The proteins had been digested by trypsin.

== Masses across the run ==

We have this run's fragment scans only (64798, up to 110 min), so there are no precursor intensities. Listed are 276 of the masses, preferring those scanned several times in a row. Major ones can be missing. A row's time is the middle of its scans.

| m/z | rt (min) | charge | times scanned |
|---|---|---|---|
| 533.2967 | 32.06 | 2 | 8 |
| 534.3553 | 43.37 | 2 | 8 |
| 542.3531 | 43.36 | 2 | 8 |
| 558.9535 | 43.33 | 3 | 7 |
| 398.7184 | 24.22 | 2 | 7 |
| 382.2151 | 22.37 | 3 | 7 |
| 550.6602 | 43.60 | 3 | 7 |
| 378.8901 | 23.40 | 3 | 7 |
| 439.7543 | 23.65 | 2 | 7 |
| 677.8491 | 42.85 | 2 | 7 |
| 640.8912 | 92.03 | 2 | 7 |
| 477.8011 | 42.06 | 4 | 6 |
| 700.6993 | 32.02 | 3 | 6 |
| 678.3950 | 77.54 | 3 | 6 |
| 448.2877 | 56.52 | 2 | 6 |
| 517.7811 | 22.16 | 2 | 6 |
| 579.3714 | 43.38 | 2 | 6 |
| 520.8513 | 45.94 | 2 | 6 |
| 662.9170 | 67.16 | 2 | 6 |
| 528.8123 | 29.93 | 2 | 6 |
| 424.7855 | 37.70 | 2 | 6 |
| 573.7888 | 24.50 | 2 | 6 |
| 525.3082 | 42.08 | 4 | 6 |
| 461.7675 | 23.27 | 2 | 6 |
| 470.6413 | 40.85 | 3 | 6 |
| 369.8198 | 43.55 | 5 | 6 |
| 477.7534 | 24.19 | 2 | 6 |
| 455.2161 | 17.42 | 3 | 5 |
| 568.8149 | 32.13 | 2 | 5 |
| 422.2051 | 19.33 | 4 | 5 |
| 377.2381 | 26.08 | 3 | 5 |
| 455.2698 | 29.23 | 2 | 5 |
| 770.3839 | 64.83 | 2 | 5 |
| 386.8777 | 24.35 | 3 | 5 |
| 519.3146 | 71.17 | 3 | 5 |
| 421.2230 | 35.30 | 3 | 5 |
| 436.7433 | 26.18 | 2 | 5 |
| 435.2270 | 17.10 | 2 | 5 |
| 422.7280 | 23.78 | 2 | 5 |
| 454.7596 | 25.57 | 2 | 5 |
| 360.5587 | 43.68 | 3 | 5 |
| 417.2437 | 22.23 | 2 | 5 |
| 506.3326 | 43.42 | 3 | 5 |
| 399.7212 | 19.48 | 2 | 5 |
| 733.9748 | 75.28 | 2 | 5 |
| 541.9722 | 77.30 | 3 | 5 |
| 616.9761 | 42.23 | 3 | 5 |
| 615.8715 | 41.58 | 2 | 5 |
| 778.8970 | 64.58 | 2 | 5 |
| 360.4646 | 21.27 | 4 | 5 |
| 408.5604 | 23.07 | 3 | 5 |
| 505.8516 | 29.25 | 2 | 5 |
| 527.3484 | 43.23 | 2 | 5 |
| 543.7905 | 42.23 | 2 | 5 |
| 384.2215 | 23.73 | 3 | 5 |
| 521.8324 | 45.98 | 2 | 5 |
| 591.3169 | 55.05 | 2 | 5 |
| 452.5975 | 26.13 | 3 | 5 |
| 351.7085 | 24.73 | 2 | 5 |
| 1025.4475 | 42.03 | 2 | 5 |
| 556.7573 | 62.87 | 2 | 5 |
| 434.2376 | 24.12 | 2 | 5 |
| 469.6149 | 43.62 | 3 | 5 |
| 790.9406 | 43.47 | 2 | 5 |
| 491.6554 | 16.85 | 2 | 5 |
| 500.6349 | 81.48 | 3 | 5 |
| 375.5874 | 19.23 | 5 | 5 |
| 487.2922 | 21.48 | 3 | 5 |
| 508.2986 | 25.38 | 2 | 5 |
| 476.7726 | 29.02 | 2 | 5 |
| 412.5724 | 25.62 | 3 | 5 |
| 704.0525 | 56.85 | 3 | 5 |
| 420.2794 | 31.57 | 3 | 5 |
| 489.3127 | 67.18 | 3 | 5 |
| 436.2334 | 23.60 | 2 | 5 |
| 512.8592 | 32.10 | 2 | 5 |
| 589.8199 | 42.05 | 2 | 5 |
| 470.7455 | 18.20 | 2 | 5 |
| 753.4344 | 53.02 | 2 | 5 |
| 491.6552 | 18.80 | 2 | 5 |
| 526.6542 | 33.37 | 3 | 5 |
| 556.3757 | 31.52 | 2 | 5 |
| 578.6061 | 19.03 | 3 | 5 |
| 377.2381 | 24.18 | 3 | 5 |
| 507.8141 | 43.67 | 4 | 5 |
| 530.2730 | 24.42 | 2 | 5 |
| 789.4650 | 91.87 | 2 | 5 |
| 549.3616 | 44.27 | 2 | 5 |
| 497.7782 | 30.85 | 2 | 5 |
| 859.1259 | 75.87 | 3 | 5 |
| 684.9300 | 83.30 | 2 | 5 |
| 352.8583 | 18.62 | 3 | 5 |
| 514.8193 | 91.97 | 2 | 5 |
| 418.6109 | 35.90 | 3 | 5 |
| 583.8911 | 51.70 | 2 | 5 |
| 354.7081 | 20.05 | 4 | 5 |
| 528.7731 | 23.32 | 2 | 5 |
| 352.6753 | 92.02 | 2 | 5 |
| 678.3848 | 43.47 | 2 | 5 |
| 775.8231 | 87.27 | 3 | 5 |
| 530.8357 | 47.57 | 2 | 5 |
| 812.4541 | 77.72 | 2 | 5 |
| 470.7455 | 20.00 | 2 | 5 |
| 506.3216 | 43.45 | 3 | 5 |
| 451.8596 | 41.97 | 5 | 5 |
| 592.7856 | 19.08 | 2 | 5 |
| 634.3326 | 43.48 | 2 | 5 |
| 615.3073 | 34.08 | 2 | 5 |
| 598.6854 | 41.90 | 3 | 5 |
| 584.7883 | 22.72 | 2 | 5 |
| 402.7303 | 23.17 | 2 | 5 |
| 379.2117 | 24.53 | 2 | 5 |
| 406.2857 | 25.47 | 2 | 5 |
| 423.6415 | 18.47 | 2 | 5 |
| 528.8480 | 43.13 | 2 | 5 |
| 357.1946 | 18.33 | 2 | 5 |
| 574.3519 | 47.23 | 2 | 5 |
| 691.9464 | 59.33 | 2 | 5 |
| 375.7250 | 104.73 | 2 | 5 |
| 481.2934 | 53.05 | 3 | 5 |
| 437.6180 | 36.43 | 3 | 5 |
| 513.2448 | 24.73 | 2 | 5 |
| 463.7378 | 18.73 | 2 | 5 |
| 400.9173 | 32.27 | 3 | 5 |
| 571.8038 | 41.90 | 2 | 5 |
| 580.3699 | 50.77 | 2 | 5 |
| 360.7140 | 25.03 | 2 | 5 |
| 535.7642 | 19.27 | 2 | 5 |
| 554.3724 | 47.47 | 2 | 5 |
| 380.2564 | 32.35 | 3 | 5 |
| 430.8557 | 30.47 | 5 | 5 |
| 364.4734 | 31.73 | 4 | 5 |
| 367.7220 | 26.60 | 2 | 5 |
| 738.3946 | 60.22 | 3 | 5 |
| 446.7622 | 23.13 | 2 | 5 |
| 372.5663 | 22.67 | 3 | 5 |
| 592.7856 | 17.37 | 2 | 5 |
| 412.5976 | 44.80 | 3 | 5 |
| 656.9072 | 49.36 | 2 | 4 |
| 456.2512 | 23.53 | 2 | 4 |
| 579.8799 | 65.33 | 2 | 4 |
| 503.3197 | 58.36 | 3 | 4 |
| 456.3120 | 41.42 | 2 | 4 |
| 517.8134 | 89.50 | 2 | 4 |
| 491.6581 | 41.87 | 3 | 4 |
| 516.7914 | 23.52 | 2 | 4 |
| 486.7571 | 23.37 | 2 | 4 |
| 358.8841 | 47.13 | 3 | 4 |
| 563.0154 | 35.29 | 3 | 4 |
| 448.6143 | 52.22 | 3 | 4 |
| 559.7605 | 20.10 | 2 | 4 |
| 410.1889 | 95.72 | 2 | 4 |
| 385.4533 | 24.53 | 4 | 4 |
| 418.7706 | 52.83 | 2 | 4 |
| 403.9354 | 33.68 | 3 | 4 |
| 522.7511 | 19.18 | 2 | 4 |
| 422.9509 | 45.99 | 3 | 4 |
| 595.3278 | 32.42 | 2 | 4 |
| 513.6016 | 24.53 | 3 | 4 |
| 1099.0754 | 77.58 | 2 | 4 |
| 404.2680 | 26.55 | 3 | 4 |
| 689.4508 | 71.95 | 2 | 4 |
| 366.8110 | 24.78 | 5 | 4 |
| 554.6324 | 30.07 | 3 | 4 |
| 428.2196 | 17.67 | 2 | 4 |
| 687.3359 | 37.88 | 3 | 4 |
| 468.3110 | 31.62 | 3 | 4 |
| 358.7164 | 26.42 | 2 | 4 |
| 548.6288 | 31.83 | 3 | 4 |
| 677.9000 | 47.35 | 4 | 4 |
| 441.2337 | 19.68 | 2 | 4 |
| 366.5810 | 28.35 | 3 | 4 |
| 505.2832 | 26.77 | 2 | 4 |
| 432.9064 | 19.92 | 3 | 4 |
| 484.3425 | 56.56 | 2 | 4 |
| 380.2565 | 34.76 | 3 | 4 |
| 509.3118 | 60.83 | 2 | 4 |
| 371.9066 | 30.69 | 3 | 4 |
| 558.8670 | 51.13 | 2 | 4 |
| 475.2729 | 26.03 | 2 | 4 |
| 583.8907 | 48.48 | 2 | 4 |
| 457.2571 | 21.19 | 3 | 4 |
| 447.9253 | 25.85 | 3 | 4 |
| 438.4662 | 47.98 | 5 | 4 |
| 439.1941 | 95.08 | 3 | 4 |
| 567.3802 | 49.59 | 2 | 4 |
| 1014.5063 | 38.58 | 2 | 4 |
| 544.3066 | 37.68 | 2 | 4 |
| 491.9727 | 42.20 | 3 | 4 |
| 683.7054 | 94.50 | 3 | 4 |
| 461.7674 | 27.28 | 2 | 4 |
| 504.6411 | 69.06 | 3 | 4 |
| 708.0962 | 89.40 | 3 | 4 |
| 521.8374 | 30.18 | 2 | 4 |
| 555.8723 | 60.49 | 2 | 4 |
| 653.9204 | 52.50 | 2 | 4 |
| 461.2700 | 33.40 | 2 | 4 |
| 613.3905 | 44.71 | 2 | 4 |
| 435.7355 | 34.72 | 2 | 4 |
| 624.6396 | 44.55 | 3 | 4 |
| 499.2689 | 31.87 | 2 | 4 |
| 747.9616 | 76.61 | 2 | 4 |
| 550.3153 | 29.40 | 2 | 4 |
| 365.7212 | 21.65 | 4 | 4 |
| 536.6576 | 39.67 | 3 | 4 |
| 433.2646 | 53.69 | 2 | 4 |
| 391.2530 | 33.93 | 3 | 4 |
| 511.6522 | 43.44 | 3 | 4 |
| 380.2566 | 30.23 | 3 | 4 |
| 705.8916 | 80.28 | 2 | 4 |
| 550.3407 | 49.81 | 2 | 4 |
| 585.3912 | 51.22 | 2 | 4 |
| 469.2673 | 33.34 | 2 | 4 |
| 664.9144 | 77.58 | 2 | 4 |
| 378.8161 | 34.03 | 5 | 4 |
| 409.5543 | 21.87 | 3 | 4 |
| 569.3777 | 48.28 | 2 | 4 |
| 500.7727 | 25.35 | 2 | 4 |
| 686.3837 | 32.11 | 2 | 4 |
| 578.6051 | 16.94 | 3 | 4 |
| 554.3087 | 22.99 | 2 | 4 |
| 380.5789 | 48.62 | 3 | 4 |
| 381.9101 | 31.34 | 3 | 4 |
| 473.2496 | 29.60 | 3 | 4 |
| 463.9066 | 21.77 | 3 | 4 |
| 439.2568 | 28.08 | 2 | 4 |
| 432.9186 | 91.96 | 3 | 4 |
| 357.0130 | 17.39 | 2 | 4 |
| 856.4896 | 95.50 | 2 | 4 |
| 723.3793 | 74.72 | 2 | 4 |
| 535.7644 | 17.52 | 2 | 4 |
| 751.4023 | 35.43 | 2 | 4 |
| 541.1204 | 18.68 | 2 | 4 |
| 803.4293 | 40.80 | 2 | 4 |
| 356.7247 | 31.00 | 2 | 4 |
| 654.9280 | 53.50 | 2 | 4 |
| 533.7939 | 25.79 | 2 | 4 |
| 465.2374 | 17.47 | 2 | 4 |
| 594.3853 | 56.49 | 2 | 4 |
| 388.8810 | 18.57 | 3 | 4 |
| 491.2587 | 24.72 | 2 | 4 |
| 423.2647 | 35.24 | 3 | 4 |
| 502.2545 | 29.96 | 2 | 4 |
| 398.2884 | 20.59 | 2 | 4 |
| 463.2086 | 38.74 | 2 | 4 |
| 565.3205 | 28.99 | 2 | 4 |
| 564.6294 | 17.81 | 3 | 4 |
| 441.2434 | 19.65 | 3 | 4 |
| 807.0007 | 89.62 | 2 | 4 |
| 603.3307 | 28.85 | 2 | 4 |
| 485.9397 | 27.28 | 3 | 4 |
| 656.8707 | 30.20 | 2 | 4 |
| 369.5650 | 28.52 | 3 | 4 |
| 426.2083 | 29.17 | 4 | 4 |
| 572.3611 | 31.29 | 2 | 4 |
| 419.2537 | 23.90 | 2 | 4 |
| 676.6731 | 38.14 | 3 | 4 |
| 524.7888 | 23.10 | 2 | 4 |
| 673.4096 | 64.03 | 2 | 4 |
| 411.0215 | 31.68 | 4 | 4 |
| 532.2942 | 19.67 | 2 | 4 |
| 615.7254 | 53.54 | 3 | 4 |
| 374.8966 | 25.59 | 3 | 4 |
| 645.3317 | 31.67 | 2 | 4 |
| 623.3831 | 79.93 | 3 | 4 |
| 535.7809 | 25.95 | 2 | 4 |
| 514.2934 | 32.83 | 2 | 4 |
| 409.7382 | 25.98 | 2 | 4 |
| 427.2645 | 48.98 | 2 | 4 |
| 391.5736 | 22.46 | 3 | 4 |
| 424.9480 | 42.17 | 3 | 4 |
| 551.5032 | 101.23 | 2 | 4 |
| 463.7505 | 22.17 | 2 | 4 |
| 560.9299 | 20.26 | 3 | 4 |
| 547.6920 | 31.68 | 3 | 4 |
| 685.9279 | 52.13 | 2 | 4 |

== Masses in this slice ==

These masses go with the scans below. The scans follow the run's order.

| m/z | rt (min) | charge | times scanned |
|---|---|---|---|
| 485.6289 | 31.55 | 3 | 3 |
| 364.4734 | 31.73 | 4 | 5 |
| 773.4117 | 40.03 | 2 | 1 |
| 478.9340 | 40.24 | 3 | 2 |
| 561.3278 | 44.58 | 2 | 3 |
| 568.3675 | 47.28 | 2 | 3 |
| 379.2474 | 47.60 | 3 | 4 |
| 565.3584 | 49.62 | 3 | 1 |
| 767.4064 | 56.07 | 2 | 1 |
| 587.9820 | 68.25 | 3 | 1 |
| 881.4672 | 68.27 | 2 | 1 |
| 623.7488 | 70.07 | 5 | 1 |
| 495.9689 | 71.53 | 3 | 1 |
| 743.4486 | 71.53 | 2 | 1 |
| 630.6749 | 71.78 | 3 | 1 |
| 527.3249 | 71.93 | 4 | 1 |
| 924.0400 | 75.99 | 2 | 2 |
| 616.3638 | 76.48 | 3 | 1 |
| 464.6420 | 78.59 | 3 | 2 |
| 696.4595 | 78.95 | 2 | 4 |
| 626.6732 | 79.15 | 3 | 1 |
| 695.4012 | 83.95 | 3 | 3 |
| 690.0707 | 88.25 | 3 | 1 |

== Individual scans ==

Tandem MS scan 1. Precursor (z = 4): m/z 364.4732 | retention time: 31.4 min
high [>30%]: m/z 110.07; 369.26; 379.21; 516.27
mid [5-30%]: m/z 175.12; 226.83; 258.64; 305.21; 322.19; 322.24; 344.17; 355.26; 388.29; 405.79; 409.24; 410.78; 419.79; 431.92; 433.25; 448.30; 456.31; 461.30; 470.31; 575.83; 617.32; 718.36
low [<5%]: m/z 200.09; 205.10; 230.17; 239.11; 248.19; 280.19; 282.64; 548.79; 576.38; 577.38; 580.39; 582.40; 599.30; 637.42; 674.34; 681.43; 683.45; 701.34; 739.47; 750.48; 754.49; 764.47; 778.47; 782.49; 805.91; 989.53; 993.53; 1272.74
Peak annotations: 175.12 -> y1 +R | 322.19 -> y2 +F | 379.21 -> y3 +G | 516.27 -> y4 +H | 258.64 -> y4(2+) | 617.32 -> y5 +T | 718.36 -> y6 +T | 369.26 -> b1(2+) +[TMTpro]-K[TMTpro] | 419.79 -> b2(2+) +T | 470.31 -> b3(2+) +T | 599.30 -> y5-H2O | 701.34 -> y6-NH3 | 410.78 -> b2-H2O(2+) | 461.30 -> b3-H2O(2+) | 205.10 -> internal-GF | 239.11 -> internal-TH | 110.07 -> imm(H) | 305.21 -> intact tag
Best hit: [TMTpro]-K[TMTpro]TTHGFR, almost certain

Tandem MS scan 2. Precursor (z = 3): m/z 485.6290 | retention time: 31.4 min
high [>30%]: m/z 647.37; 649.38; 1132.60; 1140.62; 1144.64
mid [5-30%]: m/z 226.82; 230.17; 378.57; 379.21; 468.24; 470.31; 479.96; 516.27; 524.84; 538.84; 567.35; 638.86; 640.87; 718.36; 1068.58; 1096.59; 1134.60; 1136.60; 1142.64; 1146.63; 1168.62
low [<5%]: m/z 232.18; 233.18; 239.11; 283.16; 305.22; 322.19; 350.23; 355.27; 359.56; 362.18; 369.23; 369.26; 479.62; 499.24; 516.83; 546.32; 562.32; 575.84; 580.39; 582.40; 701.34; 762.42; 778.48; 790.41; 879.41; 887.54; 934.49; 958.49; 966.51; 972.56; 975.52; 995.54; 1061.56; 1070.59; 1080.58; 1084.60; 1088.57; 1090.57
Same neutral mass as scan 1, in a different charge state and at about the same time. Recurring here: that scan's b1(2+), b3(2+), y2, y3, y4 and y6.
Peak annotations: 322.19 -> y2 +FR | 379.21 -> y3 +G | 516.27 -> y4 +H | 718.36 -> y6 +TT | 369.26 -> b1(2+) +[TMTpro]-K[TMTpro] | 470.31 -> b3(2+) +TT | 538.84 -> b4(2+) +H | 567.35 -> b5(2+) +G | 362.18 -> y3-NH3 | 499.24 -> y4-NH3 | 701.34 -> y6-NH3 | 479.62 -> prec-H2O(3+) | 479.96 -> prec-NH3(3+) | 305.22 -> intact tag
Best hit: [TMTpro]-K[TMTpro]TTHGFR, highly likely

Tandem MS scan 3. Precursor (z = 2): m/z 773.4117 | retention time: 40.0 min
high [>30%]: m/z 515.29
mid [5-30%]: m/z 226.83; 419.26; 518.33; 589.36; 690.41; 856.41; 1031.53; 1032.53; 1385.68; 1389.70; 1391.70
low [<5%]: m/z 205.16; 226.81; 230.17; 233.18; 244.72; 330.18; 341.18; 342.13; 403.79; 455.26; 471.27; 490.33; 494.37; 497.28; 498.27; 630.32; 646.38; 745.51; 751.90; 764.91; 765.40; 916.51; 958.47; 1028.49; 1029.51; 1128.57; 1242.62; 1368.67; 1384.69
Peak annotations: 515.29 -> y5 | 630.32 -> y6 +D | 856.41 -> y8 +PE | 1028.49 -> y10 +AT | 419.26 -> b1 +[TMTpro]-N | 518.33 -> b2 +V | 589.36 -> b3 +A | 690.41 -> b4 +T | 916.51 -> b6 +PE | 1031.53 -> b7 +D | 330.18 -> y3-NH3 | 497.28 -> y5-H2O | 498.27 -> y5-NH3 | 490.33 -> a2 | 341.18 -> internal-PATA | 342.13 -> internal-PED
Best hit: [TMTpro]-NVATPEDPATAR, almost certain

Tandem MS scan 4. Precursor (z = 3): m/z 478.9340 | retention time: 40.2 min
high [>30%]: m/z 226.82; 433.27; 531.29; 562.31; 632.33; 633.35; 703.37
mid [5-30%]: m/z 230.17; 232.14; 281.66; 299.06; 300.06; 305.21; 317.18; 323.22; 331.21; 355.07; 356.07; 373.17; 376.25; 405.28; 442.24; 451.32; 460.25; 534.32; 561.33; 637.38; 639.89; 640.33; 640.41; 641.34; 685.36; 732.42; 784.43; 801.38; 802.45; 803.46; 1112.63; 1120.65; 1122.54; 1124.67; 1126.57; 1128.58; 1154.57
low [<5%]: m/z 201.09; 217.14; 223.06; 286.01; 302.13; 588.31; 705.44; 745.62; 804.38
Peak annotations: 232.14 -> y2 +GR | 331.21 -> y3 +V | 460.25 -> y4 +E | 531.29 -> y5 +A | 632.33 -> y6 +T | 703.37 -> y7 +A | 433.27 -> b1 +[TMTpro]-Q | 562.31 -> b2 +E | 633.35 -> b3 +A | 732.42 -> b4 +V | 803.46 -> b5 +A | 442.24 -> y4-H2O | 685.36 -> y7-H2O | 784.43 -> y8-H2O | 405.28 -> a1 | 534.32 -> a2 | 201.09 -> internal-EA | 302.13 -> internal-TAE | 373.17 -> internal-ATAE | 305.21 -> intact tag
Best hit: [TMTpro]-QEAVATAEVGR, almost certain

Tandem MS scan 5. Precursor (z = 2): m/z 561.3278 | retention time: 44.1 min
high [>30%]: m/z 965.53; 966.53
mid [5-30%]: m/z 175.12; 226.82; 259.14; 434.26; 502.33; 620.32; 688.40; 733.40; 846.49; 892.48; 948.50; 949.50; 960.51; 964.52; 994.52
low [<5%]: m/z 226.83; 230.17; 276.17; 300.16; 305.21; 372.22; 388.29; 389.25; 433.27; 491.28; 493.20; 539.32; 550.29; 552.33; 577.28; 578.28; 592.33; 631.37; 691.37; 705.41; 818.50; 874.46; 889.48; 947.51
Peak annotations: 175.12 -> y1 +R | 276.17 -> y2 +T | 389.25 -> y3 +I | 502.33 -> y4 +L | 631.37 -> y5 +E | 688.40 -> y6 +G | 434.26 -> b1 +[TMTpro]-E | 491.28 -> b2 +G | 620.32 -> b3 +E | 733.40 -> b4 +L | 846.49 -> b5 +I | 259.14 -> y2-NH3 | 372.22 -> y3-NH3 | 592.33 -> a3 | 705.41 -> a4 | 818.50 -> a5 | 552.33 -> prec-H2O(2+) | 300.16 -> internal-GEL | 305.21 -> intact tag
Best hit: [TMTpro]-EGELITR, almost certain

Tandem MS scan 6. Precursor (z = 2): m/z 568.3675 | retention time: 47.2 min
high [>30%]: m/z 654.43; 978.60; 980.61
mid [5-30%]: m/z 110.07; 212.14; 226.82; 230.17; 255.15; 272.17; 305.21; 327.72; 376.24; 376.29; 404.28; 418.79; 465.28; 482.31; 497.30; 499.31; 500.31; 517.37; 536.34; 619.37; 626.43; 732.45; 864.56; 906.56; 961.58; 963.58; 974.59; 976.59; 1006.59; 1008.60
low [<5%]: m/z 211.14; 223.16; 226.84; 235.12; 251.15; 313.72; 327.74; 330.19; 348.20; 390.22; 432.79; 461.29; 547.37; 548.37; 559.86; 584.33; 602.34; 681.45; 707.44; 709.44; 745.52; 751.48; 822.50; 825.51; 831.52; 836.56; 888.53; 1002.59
Peak annotations: 272.17 -> y2 +PR | 482.31 -> y4 +PL | 619.37 -> y5 +H | 732.45 -> y6 +L | 404.28 -> b1 +[TMTpro]-V | 517.37 -> b2 +L | 654.43 -> b3 +H | 751.48 -> b4 +P | 376.24 -> b4(2+) | 864.56 -> b5 +L | 432.79 -> b5(2+) | 255.15 -> y2-NH3 | 465.28 -> y4-NH3 | 602.34 -> y5-NH3 | 376.29 -> a1 | 626.43 -> a3 | 559.86 -> prec-NH3(2+) | 348.20 -> internal-LHP | 461.29 -> internal-LHPL | 110.07 -> imm(H) | 305.21 -> intact tag
Best hit: [TMTpro]-VLHPLPR, highly likely

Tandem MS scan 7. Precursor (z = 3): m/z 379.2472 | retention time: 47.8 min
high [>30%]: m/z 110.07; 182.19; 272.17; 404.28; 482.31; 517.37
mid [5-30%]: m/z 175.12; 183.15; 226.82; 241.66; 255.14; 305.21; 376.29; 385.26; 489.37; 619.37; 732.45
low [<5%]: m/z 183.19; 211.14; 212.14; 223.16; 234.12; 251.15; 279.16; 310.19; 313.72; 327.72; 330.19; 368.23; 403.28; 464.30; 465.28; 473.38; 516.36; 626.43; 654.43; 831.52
Same neutral mass as scan 6, at another charge. Shared peaks include scan 6's b1, b2, b3, y2, y4, y5 and y6.
Peak annotations: 175.12 -> y1 +R | 272.17 -> y2 +P | 385.26 -> y3 +L | 482.31 -> y4 +P | 241.66 -> y4(2+) | 619.37 -> y5 +H | 310.19 -> y5(2+) | 732.45 -> y6 +L | 404.28 -> b1 +[TMTpro]-V | 517.37 -> b2 +L | 654.43 -> b3 +H | 327.72 -> b3(2+) | 255.14 -> y2-NH3 | 368.23 -> y3-NH3 | 464.30 -> y4-H2O | 465.28 -> y4-NH3 | 376.29 -> a1 | 489.37 -> a2 | 626.43 -> a3 | 183.15 -> internal-PL-CO | 211.14 -> internal-PL | 223.16 -> internal-LH-CO | 251.15 -> internal-LH | 110.07 -> imm(H) | 305.21 -> intact tag
Best hit: [TMTpro]-VLHPLPR, almost certain

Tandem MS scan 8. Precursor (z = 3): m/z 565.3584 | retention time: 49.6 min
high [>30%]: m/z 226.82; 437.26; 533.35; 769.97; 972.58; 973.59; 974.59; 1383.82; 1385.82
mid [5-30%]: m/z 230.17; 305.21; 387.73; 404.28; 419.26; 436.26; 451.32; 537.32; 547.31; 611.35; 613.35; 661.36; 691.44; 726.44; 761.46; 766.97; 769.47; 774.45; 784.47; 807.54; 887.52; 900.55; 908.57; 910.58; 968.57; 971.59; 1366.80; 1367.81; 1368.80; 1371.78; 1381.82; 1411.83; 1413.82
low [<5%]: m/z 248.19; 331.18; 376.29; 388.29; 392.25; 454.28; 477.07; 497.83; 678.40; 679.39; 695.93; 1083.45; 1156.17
Peak annotations: 807.54 -> y4 | 419.26 -> b1 +[TMTpro]-N | 547.31 -> b2 +Q | 661.36 -> b3 +N | 774.45 -> b4 +L | 887.52 -> b5 +L | 691.44 -> y3-NH3 | 305.21 -> intact tag
Best hit: [TMTpro]-NQNLLVTK[TMTpro]R, highly likely

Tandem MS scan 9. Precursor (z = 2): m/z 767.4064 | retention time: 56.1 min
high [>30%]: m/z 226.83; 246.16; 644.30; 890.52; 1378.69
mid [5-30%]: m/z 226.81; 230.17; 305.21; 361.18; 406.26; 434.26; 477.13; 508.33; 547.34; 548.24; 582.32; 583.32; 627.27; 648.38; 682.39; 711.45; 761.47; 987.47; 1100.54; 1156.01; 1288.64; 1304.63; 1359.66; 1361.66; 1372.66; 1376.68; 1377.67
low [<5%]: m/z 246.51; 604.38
Peak annotations: 246.16 -> y2 +AR | 361.18 -> y3 +N[Deamidated] | 644.30 -> y6 +PAD | 987.47 -> y9 +TLE | 1100.54 -> y10 +I | 434.26 -> b1 +[TMTpro]-E | 547.34 -> b2 +I | 648.38 -> b3 +T | 761.47 -> b4 +L | 890.52 -> b5 +E | 1288.64 -> b9 | 627.27 -> y6-NH3 | 406.26 -> a1 | 305.21 -> intact tag
Best hit: [TMTpro]-EITLEPADN[Deamidated]AR, almost certain

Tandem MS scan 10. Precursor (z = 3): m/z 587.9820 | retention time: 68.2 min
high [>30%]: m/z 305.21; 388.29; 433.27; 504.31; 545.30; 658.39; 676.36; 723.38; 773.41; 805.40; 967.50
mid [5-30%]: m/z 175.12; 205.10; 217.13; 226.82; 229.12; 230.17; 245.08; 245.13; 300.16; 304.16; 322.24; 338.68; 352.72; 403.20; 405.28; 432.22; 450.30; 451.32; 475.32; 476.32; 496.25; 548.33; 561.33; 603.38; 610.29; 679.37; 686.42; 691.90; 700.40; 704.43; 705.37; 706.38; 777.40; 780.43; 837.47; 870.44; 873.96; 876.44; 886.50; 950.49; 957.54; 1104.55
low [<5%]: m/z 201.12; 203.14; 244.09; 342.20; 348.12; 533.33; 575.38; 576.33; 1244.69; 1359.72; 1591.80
Peak annotations: 175.12 -> y1 +R | 304.16 -> y2 +E | 432.22 -> y3 +Q | 545.30 -> y4 +L | 658.39 -> y5 +L | 773.41 -> y6 +D | 886.50 -> y7 +L | 957.54 -> y8 +A | 433.27 -> b1 +[TMTpro]-Q | 561.33 -> b2 +Q | 676.36 -> b3 +D | 805.40 -> b4 +E | 876.44 -> b5 +A | 1104.55 -> b7 +LD | 405.28 -> a1 | 777.40 -> a4 | 201.12 -> internal-LD-CO | 229.12 -> internal-LD | 244.09 -> internal-QD | 245.08 -> internal-DE | 300.16 -> internal-ALD | 342.20 -> internal-LDL | 305.21 -> intact tag
Best hit: [TMTpro]-QQDEALDLLQER, almost certain

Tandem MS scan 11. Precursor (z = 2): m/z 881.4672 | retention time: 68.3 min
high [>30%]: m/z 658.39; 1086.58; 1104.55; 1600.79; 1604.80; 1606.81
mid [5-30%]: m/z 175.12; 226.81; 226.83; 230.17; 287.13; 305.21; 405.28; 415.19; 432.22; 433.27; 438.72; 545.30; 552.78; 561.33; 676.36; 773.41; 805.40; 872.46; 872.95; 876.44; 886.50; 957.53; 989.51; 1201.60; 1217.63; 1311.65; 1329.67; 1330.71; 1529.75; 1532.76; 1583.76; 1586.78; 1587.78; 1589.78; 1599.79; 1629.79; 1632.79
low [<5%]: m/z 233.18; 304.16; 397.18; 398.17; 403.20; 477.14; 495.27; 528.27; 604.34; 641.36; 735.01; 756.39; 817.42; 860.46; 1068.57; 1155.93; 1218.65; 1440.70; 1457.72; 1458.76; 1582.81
The same neutral mass as scan 10, in a different charge state and at about the same time. Shared peaks include that scan's y1, y2, y3, y4, y5, y6, y7 and y8.
Peak annotations: 175.12 -> y1 +R | 304.16 -> y2 +E | 432.22 -> y3 +Q | 545.30 -> y4 +L | 658.39 -> y5 +L | 773.41 -> y6 +D | 886.50 -> y7 +L | 957.53 -> y8 +A | 1086.58 -> y9 +E | 1201.60 -> y10 +D | 1329.67 -> y11 +Q | 433.27 -> b1 +[TMTpro]-Q | 561.33 -> b2 +Q | 676.36 -> b3 +D | 805.40 -> b4 +E | 876.44 -> b5 +A | 989.51 -> b6 +L | 1104.55 -> b7 +D | 1217.63 -> b8 +L | 1330.71 -> b9 +L | 1458.76 -> b10 +Q | 287.13 -> y2-NH3 | 415.19 -> y3-NH3 | 528.27 -> y4-NH3 | 641.36 -> y5-NH3 | 756.39 -> y6-NH3 | 1068.57 -> y9-H2O | 1311.65 -> y11-H2O | 405.28 -> a1 | 872.46 -> prec-H2O(2+) | 872.95 -> prec-NH3(2+) | 305.21 -> intact tag
Best hit: [TMTpro]-QQDEALDLLQER, almost certain

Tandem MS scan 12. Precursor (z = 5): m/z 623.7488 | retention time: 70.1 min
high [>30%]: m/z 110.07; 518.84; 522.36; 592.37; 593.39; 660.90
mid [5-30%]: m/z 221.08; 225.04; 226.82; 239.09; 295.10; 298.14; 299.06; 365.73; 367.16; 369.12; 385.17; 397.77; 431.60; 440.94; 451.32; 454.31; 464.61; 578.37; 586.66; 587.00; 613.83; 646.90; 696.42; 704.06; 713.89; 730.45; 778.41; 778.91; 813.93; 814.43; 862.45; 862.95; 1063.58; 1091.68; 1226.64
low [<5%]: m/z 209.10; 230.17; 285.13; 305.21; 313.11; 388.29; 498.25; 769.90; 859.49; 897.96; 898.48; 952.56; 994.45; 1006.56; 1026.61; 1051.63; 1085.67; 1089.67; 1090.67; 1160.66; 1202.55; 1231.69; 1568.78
Peak annotations: 451.32 -> y1 +K[TMTpro] | 522.36 -> y2 +A | 593.39 -> y3 +A | 730.45 -> y4 +H | 365.73 -> y4(2+) | 859.49 -> y5 +E | 1006.56 -> y6 +F | 1063.58 -> y7 +G | 1226.64 -> y8 +Y | 613.83 -> y8(2+) | 713.89 -> y10(2+) +SI | 778.41 -> y11(2+) +E | 813.93 -> y12(2+) +A | 862.45 -> y13(2+) +P | 897.96 -> y14(2+) +A | 397.77 -> b2(2+) +[TMTpro]-GK[TMTpro] | 454.31 -> b3(2+) +L | 518.84 -> b4(2+) +E | 592.37 -> b5(2+) +F | 660.90 -> b6(2+) +H | 440.94 -> b6(3+) | 696.42 -> b7(2+) +A | 464.61 -> b7(3+) | 209.10 -> internal-HA | 285.13 -> internal-FH | 298.14 -> internal-PAE | 385.17 -> internal-PAES | 498.25 -> internal-PAESI | 110.07 -> imm(H) | 305.21 -> intact tag | 778.91 -> y11(2+) M+1 | 814.43 -> y12(2+) M+1 | 862.95 -> y13(2+) M+1
Best hit: [TMTpro]-GK[TMTpro]LEFHAPAESIYGFEHAAK[TMTpro], almost certain

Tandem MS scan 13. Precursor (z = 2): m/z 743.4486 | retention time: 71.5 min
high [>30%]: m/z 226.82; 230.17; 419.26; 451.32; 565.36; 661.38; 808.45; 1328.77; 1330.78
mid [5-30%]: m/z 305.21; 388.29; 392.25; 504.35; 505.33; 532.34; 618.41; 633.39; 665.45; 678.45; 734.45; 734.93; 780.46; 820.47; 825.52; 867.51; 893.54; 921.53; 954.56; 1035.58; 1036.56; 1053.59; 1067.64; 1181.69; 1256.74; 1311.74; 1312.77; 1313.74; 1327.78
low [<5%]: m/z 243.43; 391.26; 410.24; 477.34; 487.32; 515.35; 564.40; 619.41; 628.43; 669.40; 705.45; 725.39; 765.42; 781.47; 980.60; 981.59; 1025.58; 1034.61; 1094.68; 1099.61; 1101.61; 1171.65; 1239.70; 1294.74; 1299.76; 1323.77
Peak annotations: 451.32 -> y1 +K[TMTpro] | 565.36 -> y2 +N | 678.45 -> y3 +L | 825.52 -> y4 +F | 954.56 -> y5 +E | 1067.64 -> y6 +L | 419.26 -> b1 +[TMTpro]-N | 532.34 -> b2 +L | 661.38 -> b3 +E | 808.45 -> b4 +F | 921.53 -> b5 +L | 1035.58 -> b6 +N | 391.26 -> a1 | 504.35 -> a2 | 633.39 -> a3 | 780.46 -> a4 | 893.54 -> a5 | 734.93 -> prec-NH3(2+) | 305.21 -> intact tag
Best hit: [TMTpro]-NLEFLNK[TMTpro], almost certain

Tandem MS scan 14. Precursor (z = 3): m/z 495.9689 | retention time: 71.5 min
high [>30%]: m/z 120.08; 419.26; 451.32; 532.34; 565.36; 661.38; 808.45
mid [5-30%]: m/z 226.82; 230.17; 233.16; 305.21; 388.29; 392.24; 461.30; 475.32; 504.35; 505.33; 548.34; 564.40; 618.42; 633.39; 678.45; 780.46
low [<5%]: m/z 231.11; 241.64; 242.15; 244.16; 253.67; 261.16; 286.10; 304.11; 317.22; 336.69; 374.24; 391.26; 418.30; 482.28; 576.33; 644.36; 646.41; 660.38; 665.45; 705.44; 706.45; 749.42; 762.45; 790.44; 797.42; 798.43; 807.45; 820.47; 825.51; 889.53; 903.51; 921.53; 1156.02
The same neutral mass as scan 13, at another charge and at about the same time. The peaks in common include that scan's b2, b3, b4, b5, y1, y2, y3 and y4.
Peak annotations: 451.32 -> y1 +K[TMTpro] | 565.36 -> y2 +N | 678.45 -> y3 +L | 825.51 -> y4 +F | 419.26 -> b1 +[TMTpro]-N | 532.34 -> b2 +L | 661.38 -> b3 +E | 808.45 -> b4 +F | 921.53 -> b5 +L | 548.34 -> y2-NH3 | 644.36 -> b3-NH3 | 790.44 -> b4-H2O | 391.26 -> a1 | 504.35 -> a2 | 633.39 -> a3 | 780.46 -> a4 | 233.16 -> internal-FL-CO | 261.16 -> internal-FL | 120.08 -> imm(F) | 305.21 -> intact tag
Best hit: [TMTpro]-NLEFLNK[TMTpro], almost certain
Probably mixed in: [TMTpro]-SLLSDTLK[TMTpro], charge 3, m/z 495.65; its peaks: 505.33 -> b2 | 564.40 -> y2 | 618.42 -> b3 | 665.45 -> y3 | 705.44 -> b4 | 820.47 -> b5

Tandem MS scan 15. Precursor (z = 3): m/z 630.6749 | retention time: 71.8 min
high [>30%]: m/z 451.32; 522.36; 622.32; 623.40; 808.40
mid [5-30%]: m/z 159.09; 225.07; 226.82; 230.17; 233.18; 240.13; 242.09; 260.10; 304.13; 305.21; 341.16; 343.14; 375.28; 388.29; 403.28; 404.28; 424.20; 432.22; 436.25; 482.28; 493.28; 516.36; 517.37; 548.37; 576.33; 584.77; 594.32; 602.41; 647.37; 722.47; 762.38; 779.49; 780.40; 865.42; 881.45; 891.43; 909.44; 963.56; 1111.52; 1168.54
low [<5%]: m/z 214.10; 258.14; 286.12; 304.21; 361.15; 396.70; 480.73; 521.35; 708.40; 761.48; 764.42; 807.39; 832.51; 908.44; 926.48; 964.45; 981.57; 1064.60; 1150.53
Peak annotations: 451.32 -> y1 +K[TMTpro] | 522.36 -> y2 +A | 623.40 -> y3 +T | 722.47 -> y4 +V | 779.49 -> y5 +G | 981.57 -> y6 +W[Oxidation] | 436.25 -> b1 +[TMTpro]-M | 493.28 -> b2 +G | 622.32 -> b3 +E | 808.40 -> b4 +W | 909.44 -> b5 +T | 1111.52 -> b6 +W[Oxidation] | 1168.54 -> b7 +G | 761.48 -> y5-H2O | 963.56 -> y6-H2O | 482.28 -> y6-H2O(2+) | 1064.60 -> y7-H2O | 891.43 -> b5-H2O | 1150.53 -> b7-H2O | 594.32 -> a3 | 780.40 -> a4 | 881.45 -> a5 | 240.13 -> internal-GVT-H2O | 258.14 -> internal-GVT | 260.10 -> internal-W[Oxidation]G | 286.12 -> internal-TW[Oxidation]-H2O | 304.13 -> internal-TW[Oxidation] | 343.14 -> internal-TW[Oxidation]G-H2O | 361.15 -> internal-TW[Oxidation]G | 159.09 -> imm(W) | 305.21 -> intact tag
Best hit: [TMTpro]-MGEWTW[Oxidation]GVTAK[TMTpro], highly likely

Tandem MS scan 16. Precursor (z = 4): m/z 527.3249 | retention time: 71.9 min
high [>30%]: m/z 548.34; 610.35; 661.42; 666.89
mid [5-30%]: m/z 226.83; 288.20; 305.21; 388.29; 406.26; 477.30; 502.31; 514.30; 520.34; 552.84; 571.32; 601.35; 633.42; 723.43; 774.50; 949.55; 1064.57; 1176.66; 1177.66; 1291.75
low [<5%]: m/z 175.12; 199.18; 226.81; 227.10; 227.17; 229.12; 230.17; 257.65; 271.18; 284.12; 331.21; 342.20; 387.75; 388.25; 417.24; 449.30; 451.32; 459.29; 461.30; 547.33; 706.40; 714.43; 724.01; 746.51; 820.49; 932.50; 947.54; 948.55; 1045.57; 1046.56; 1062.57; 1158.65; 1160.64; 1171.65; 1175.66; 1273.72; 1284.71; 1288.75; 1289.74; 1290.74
Peak annotations: 175.12 -> y1 +R | 288.20 -> y2 +I | 417.24 -> y3 +E | 514.30 -> y4 +P | 257.65 -> y4(2+) | 571.32 -> y5 +G | 502.31 -> y6(2+) +K[TMTpro] | 552.84 -> y7(2+) +T | 610.35 -> y8(2+) +D | 666.89 -> y9(2+) +L | 723.43 -> y10(2+) +L | 406.26 -> b1 +[TMTpro]-T | 477.30 -> b2 +A | 548.34 -> b3 +A | 661.42 -> b4 +I | 774.50 -> b5 +L | 271.18 -> y2-NH3 | 601.35 -> y8-H2O(2+) | 714.43 -> y10-H2O(2+) | 459.29 -> b2-H2O | 449.30 -> a2 | 520.34 -> a3 | 633.42 -> a4 | 746.51 -> a5 | 199.18 -> internal-IL-CO | 227.10 -> internal-PE | 227.17 -> internal-IL | 229.12 -> internal-LD | 284.12 -> internal-GPE | 342.20 -> internal-LLD | 706.40 -> internal-DTK[TMTpro]G | 305.21 -> intact tag
Best hit: [TMTpro]-TAAILLDTK[TMTpro]GPEIR, almost certain

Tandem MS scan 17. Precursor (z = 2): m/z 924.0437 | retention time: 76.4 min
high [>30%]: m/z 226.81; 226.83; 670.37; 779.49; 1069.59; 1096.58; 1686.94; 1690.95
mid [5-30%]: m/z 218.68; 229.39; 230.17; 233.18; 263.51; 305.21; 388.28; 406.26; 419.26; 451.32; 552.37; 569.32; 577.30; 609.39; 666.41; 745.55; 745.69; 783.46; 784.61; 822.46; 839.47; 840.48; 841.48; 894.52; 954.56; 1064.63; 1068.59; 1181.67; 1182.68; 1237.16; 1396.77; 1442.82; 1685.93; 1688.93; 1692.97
Peak annotations: 451.32 -> y1 +K[TMTpro] | 552.37 -> y2 +T | 609.39 -> y3 +G | 666.41 -> y4 +G | 779.49 -> y5 +L | 894.52 -> y6 +D | 1064.63 -> y8 +GL | 406.26 -> b1 +[TMTpro]-T | 569.32 -> b2 +Y | 670.37 -> b3 +T | 783.46 -> b4 +I | 840.48 -> b5 +G | 1068.59 -> b7 +LD | 1181.67 -> b8 +L | 1396.77 -> b11 +GGT | 822.46 -> b5-H2O | 305.21 -> intact tag | 1069.59 -> b7 M+1 | 1182.68 -> b8 M+1
Best hit: [TMTpro]-TYTIGLDLGGTK[TMTpro], almost certain

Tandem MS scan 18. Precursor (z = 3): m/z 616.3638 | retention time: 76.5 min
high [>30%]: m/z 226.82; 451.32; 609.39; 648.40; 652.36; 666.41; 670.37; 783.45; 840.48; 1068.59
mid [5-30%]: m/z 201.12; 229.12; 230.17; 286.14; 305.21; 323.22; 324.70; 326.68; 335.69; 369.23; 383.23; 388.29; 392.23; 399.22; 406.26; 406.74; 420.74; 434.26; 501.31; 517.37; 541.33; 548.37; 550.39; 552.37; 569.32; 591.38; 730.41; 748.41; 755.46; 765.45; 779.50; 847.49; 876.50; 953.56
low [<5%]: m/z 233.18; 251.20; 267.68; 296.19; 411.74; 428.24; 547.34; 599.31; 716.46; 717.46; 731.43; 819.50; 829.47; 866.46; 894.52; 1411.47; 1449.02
Same neutral mass as scan 17, at another charge and at about the same time. Shared peaks include scan 17's b5, b7, y1, y2, y3, y4, y5 and y6.
Peak annotations: 451.32 -> y1 +K[TMTpro] | 552.37 -> y2 +T | 609.39 -> y3 +G | 666.41 -> y4 +G | 779.50 -> y5 +L | 894.52 -> y6 +D | 406.26 -> b1 +[TMTpro]-T | 569.32 -> b2 +Y | 670.37 -> b3 +T | 783.45 -> b4 +I | 840.48 -> b5 +G | 953.56 -> b6 +L | 1068.59 -> b7 +D | 267.68 -> y2-H2O(2+) | 591.38 -> y3-H2O | 296.19 -> y3-H2O(2+) | 648.40 -> y4-H2O | 324.70 -> y4-H2O(2+) | 876.50 -> y6-H2O | 652.36 -> b3-H2O | 765.45 -> b4-H2O | 541.33 -> a2 | 755.46 -> a4 | 201.12 -> internal-LD-CO | 229.12 -> internal-LD | 286.14 -> internal-GLD | 399.22 -> internal-IGLD | 305.21 -> intact tag
Best hit: [TMTpro]-TYTIGLDLGGTK[TMTpro], almost certain

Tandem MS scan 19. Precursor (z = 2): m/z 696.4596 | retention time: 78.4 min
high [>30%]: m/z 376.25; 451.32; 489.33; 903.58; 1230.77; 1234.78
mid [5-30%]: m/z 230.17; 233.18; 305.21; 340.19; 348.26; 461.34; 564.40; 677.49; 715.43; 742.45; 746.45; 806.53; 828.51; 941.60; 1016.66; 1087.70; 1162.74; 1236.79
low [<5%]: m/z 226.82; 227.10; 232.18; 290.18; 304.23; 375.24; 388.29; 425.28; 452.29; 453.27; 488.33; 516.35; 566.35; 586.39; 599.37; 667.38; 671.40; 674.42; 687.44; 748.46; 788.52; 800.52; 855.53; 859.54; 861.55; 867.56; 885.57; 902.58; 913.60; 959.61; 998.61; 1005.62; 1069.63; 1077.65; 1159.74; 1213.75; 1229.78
Peak annotations: 451.32 -> y1 +K[TMTpro] | 564.40 -> y2 +L | 677.49 -> y3 +L | 806.53 -> y4 +E | 903.58 -> y5 +P | 452.29 -> y5(2+) | 1016.66 -> y6 +L | 376.25 -> b1 +[TMTpro]-A | 489.33 -> b2 +L | 586.39 -> b3 +P | 715.43 -> b4 +E | 828.51 -> b5 +L | 941.60 -> b6 +L | 788.52 -> y4-H2O | 885.57 -> y5-H2O | 348.26 -> a1 | 461.34 -> a2 | 800.52 -> a5 | 913.60 -> a6 | 227.10 -> internal-PE | 340.19 -> internal-LPE | 453.27 -> internal-LPEL | 305.21 -> intact tag
Best hit: [TMTpro]-ALPELLK[TMTpro], highly likely; [TMTpro]-ALPEIIK[TMTpro], less likely

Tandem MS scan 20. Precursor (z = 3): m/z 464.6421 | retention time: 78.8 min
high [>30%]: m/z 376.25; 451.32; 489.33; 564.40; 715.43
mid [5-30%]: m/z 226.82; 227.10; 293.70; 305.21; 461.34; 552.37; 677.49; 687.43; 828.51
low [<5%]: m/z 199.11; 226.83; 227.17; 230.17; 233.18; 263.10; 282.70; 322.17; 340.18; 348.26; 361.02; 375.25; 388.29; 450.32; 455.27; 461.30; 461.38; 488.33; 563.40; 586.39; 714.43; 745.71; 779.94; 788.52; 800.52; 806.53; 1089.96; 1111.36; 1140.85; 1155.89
Same neutral mass as scan 19, at another charge and at about the same time. Recurring here: that scan's b2, b3, b4, b5, y1, y2, y3 and y4.
Peak annotations: 451.32 -> y1 +K[TMTpro] | 564.40 -> y2 +L | 282.70 -> y2(2+) | 677.49 -> y3 +L | 806.53 -> y4 +E | 376.25 -> b1 +[TMTpro]-A | 489.33 -> b2 +L | 586.39 -> b3 +P | 715.43 -> b4 +E | 828.51 -> b5 +L | 788.52 -> y4-H2O | 348.26 -> a1 | 461.34 -> a2 | 687.43 -> a4 | 800.52 -> a5 | 199.11 -> internal-PE-CO | 227.10 -> internal-PE | 227.17 -> internal-LL | 322.17 -> internal-LPE-H2O | 340.18 -> internal-LPE | 305.21 -> intact tag
Best hit: [TMTpro]-ALPELLK[TMTpro], highly likely; [TMTpro]-ALPEIIK[TMTpro], less likely

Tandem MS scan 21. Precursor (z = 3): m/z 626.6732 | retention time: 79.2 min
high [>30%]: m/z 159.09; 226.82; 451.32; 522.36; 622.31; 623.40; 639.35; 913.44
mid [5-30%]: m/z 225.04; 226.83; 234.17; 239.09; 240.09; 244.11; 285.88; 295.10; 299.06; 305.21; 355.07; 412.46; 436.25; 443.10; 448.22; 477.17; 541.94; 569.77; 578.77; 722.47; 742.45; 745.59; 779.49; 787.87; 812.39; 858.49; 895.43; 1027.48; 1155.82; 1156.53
Relative to scan 15, the neutral mass is about 12.01 Da lighter. The peaks in common include that scan's b1, b3, y1, y2, y3, y4 and y5. Shifted by that mass: scan 15's b7 to 1156.53.
Peak annotations: 451.32 -> y1 +K[TMTpro] | 522.36 -> y2 +A | 623.40 -> y3 +T | 722.47 -> y4 +V | 779.49 -> y5 +G | 436.25 -> b1 +[TMTpro]-M | 622.31 -> b3 +GE | 812.39 -> b4 +W[Trp->Kynurenin] | 913.44 -> b5 +T | 1156.53 -> b7 +WG | 895.43 -> b5-H2O | 244.11 -> internal-WG | 159.09 -> imm(W) | 305.21 -> intact tag
Best hit: [TMTpro]-MGEW[Trp->Kynurenin]TWGVTAK[TMTpro], highly likely

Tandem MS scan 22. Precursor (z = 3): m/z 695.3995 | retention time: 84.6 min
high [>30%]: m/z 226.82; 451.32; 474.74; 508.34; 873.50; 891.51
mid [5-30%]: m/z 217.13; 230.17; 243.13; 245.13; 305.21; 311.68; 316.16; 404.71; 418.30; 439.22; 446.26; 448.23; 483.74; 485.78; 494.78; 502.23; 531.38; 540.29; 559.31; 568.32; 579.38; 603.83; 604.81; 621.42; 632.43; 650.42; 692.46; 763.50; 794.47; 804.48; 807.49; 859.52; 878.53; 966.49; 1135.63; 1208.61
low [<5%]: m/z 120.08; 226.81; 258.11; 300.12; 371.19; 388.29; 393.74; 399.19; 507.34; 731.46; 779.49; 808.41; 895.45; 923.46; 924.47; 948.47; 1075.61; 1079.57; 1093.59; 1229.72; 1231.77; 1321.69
Peak annotations: 451.32 -> y1 +K[TMTpro] | 508.34 -> y2 +G | 579.38 -> y3 +A | 650.42 -> y4 +A | 763.50 -> y5 +I | 808.41 -> b5 | 895.45 -> b6 +S | 966.49 -> b7 +A | 1079.57 -> b8 +L | 1208.61 -> b9 +E | 1321.69 -> b10 +I | 948.47 -> b7-H2O | 305.21 -> intact tag
Best hit: [TMTpro]-M[Oxidation]LGADSALEIIAAGK[TMTpro], almost certain

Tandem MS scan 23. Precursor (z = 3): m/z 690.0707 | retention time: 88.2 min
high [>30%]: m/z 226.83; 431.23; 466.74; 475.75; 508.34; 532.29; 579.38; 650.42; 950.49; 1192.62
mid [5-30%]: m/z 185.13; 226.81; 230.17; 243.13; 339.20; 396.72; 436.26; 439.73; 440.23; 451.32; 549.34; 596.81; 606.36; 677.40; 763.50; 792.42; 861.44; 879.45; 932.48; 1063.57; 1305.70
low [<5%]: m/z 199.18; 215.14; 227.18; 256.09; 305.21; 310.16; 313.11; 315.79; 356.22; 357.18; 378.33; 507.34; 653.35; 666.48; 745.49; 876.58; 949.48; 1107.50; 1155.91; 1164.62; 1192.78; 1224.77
Compared with scan 22, this peptide measures about 15.99 Da lighter. The peaks in common include that scan's y1, y2, y3, y4 and y5. Shifted by that mass: that scan's b5 to 792.42, b6 to 879.45, b7 to 950.49, b8 to 1063.57, b9 to 1192.62.
Peak annotations: 451.32 -> y1 +K[TMTpro] | 508.34 -> y2 +G | 579.38 -> y3 +A | 650.42 -> y4 +A | 763.50 -> y5 +I | 876.58 -> y6 +I | 436.26 -> b1 +[TMTpro]-M | 549.34 -> b2 +L | 606.36 -> b3 +G | 677.40 -> b4 +A | 792.42 -> b5 +D | 879.45 -> b6 +S | 950.49 -> b7 +A | 1063.57 -> b8 +L | 1192.62 -> b9 +E | 1305.70 -> b10 +I | 861.44 -> b6-H2O | 932.48 -> b7-H2O | 1164.62 -> a9 | 185.13 -> internal-AL | 199.18 -> internal-II-CO | 215.14 -> internal-LE-CO | 227.18 -> internal-II | 243.13 -> internal-LE | 356.22 -> internal-LEI | 357.18 -> internal-LGAD | 305.21 -> intact tag
Best hit: [TMTpro]-MLGADSALEIIAAGK[TMTpro], almost certain

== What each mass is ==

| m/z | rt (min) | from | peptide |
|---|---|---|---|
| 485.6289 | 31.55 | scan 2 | [TMTpro]-K[TMTpro]TTHGFR |
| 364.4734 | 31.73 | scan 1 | [TMTpro]-K[TMTpro]TTHGFR |
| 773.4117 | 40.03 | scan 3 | [TMTpro]-NVATPEDPATAR |
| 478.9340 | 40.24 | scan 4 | [TMTpro]-QEAVATAEVGR |
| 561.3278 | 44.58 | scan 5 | [TMTpro]-EGELITR |
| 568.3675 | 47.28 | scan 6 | [TMTpro]-VLHPLPR |
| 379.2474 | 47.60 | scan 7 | [TMTpro]-VLHPLPR |
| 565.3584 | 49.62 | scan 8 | [TMTpro]-NQNLLVTK[TMTpro]R |
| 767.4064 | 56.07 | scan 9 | [TMTpro]-EITLEPADN[Deamidated]AR |
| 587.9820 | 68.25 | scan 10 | [TMTpro]-QQDEALDLLQER |
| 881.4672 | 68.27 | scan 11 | [TMTpro]-QQDEALDLLQER |
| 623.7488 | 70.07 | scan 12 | [TMTpro]-GK[TMTpro]LEFHAPAESIYGFEHAAK[TMTpro] |
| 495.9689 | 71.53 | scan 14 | [TMTpro]-NLEFLNK[TMTpro] |
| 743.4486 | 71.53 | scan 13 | [TMTpro]-NLEFLNK[TMTpro] |
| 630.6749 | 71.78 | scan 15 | [TMTpro]-MGEWTW[Oxidation]GVTAK[TMTpro] |
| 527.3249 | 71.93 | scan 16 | [TMTpro]-TAAILLDTK[TMTpro]GPEIR |
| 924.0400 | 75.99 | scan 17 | [TMTpro]-TYTIGLDLGGTK[TMTpro] |
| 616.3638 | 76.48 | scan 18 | [TMTpro]-TYTIGLDLGGTK[TMTpro] |
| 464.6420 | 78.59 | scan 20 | [TMTpro]-ALPELLK[TMTpro] |
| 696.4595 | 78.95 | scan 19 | [TMTpro]-ALPELLK[TMTpro] |
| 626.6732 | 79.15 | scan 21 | [TMTpro]-MGEW[Trp->Kynurenin]TWGVTAK[TMTpro] |
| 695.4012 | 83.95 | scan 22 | [TMTpro]-M[Oxidation]LGADSALEIIAAGK[TMTpro] |
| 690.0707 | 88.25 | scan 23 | [TMTpro]-MLGADSALEIIAAGK[TMTpro] |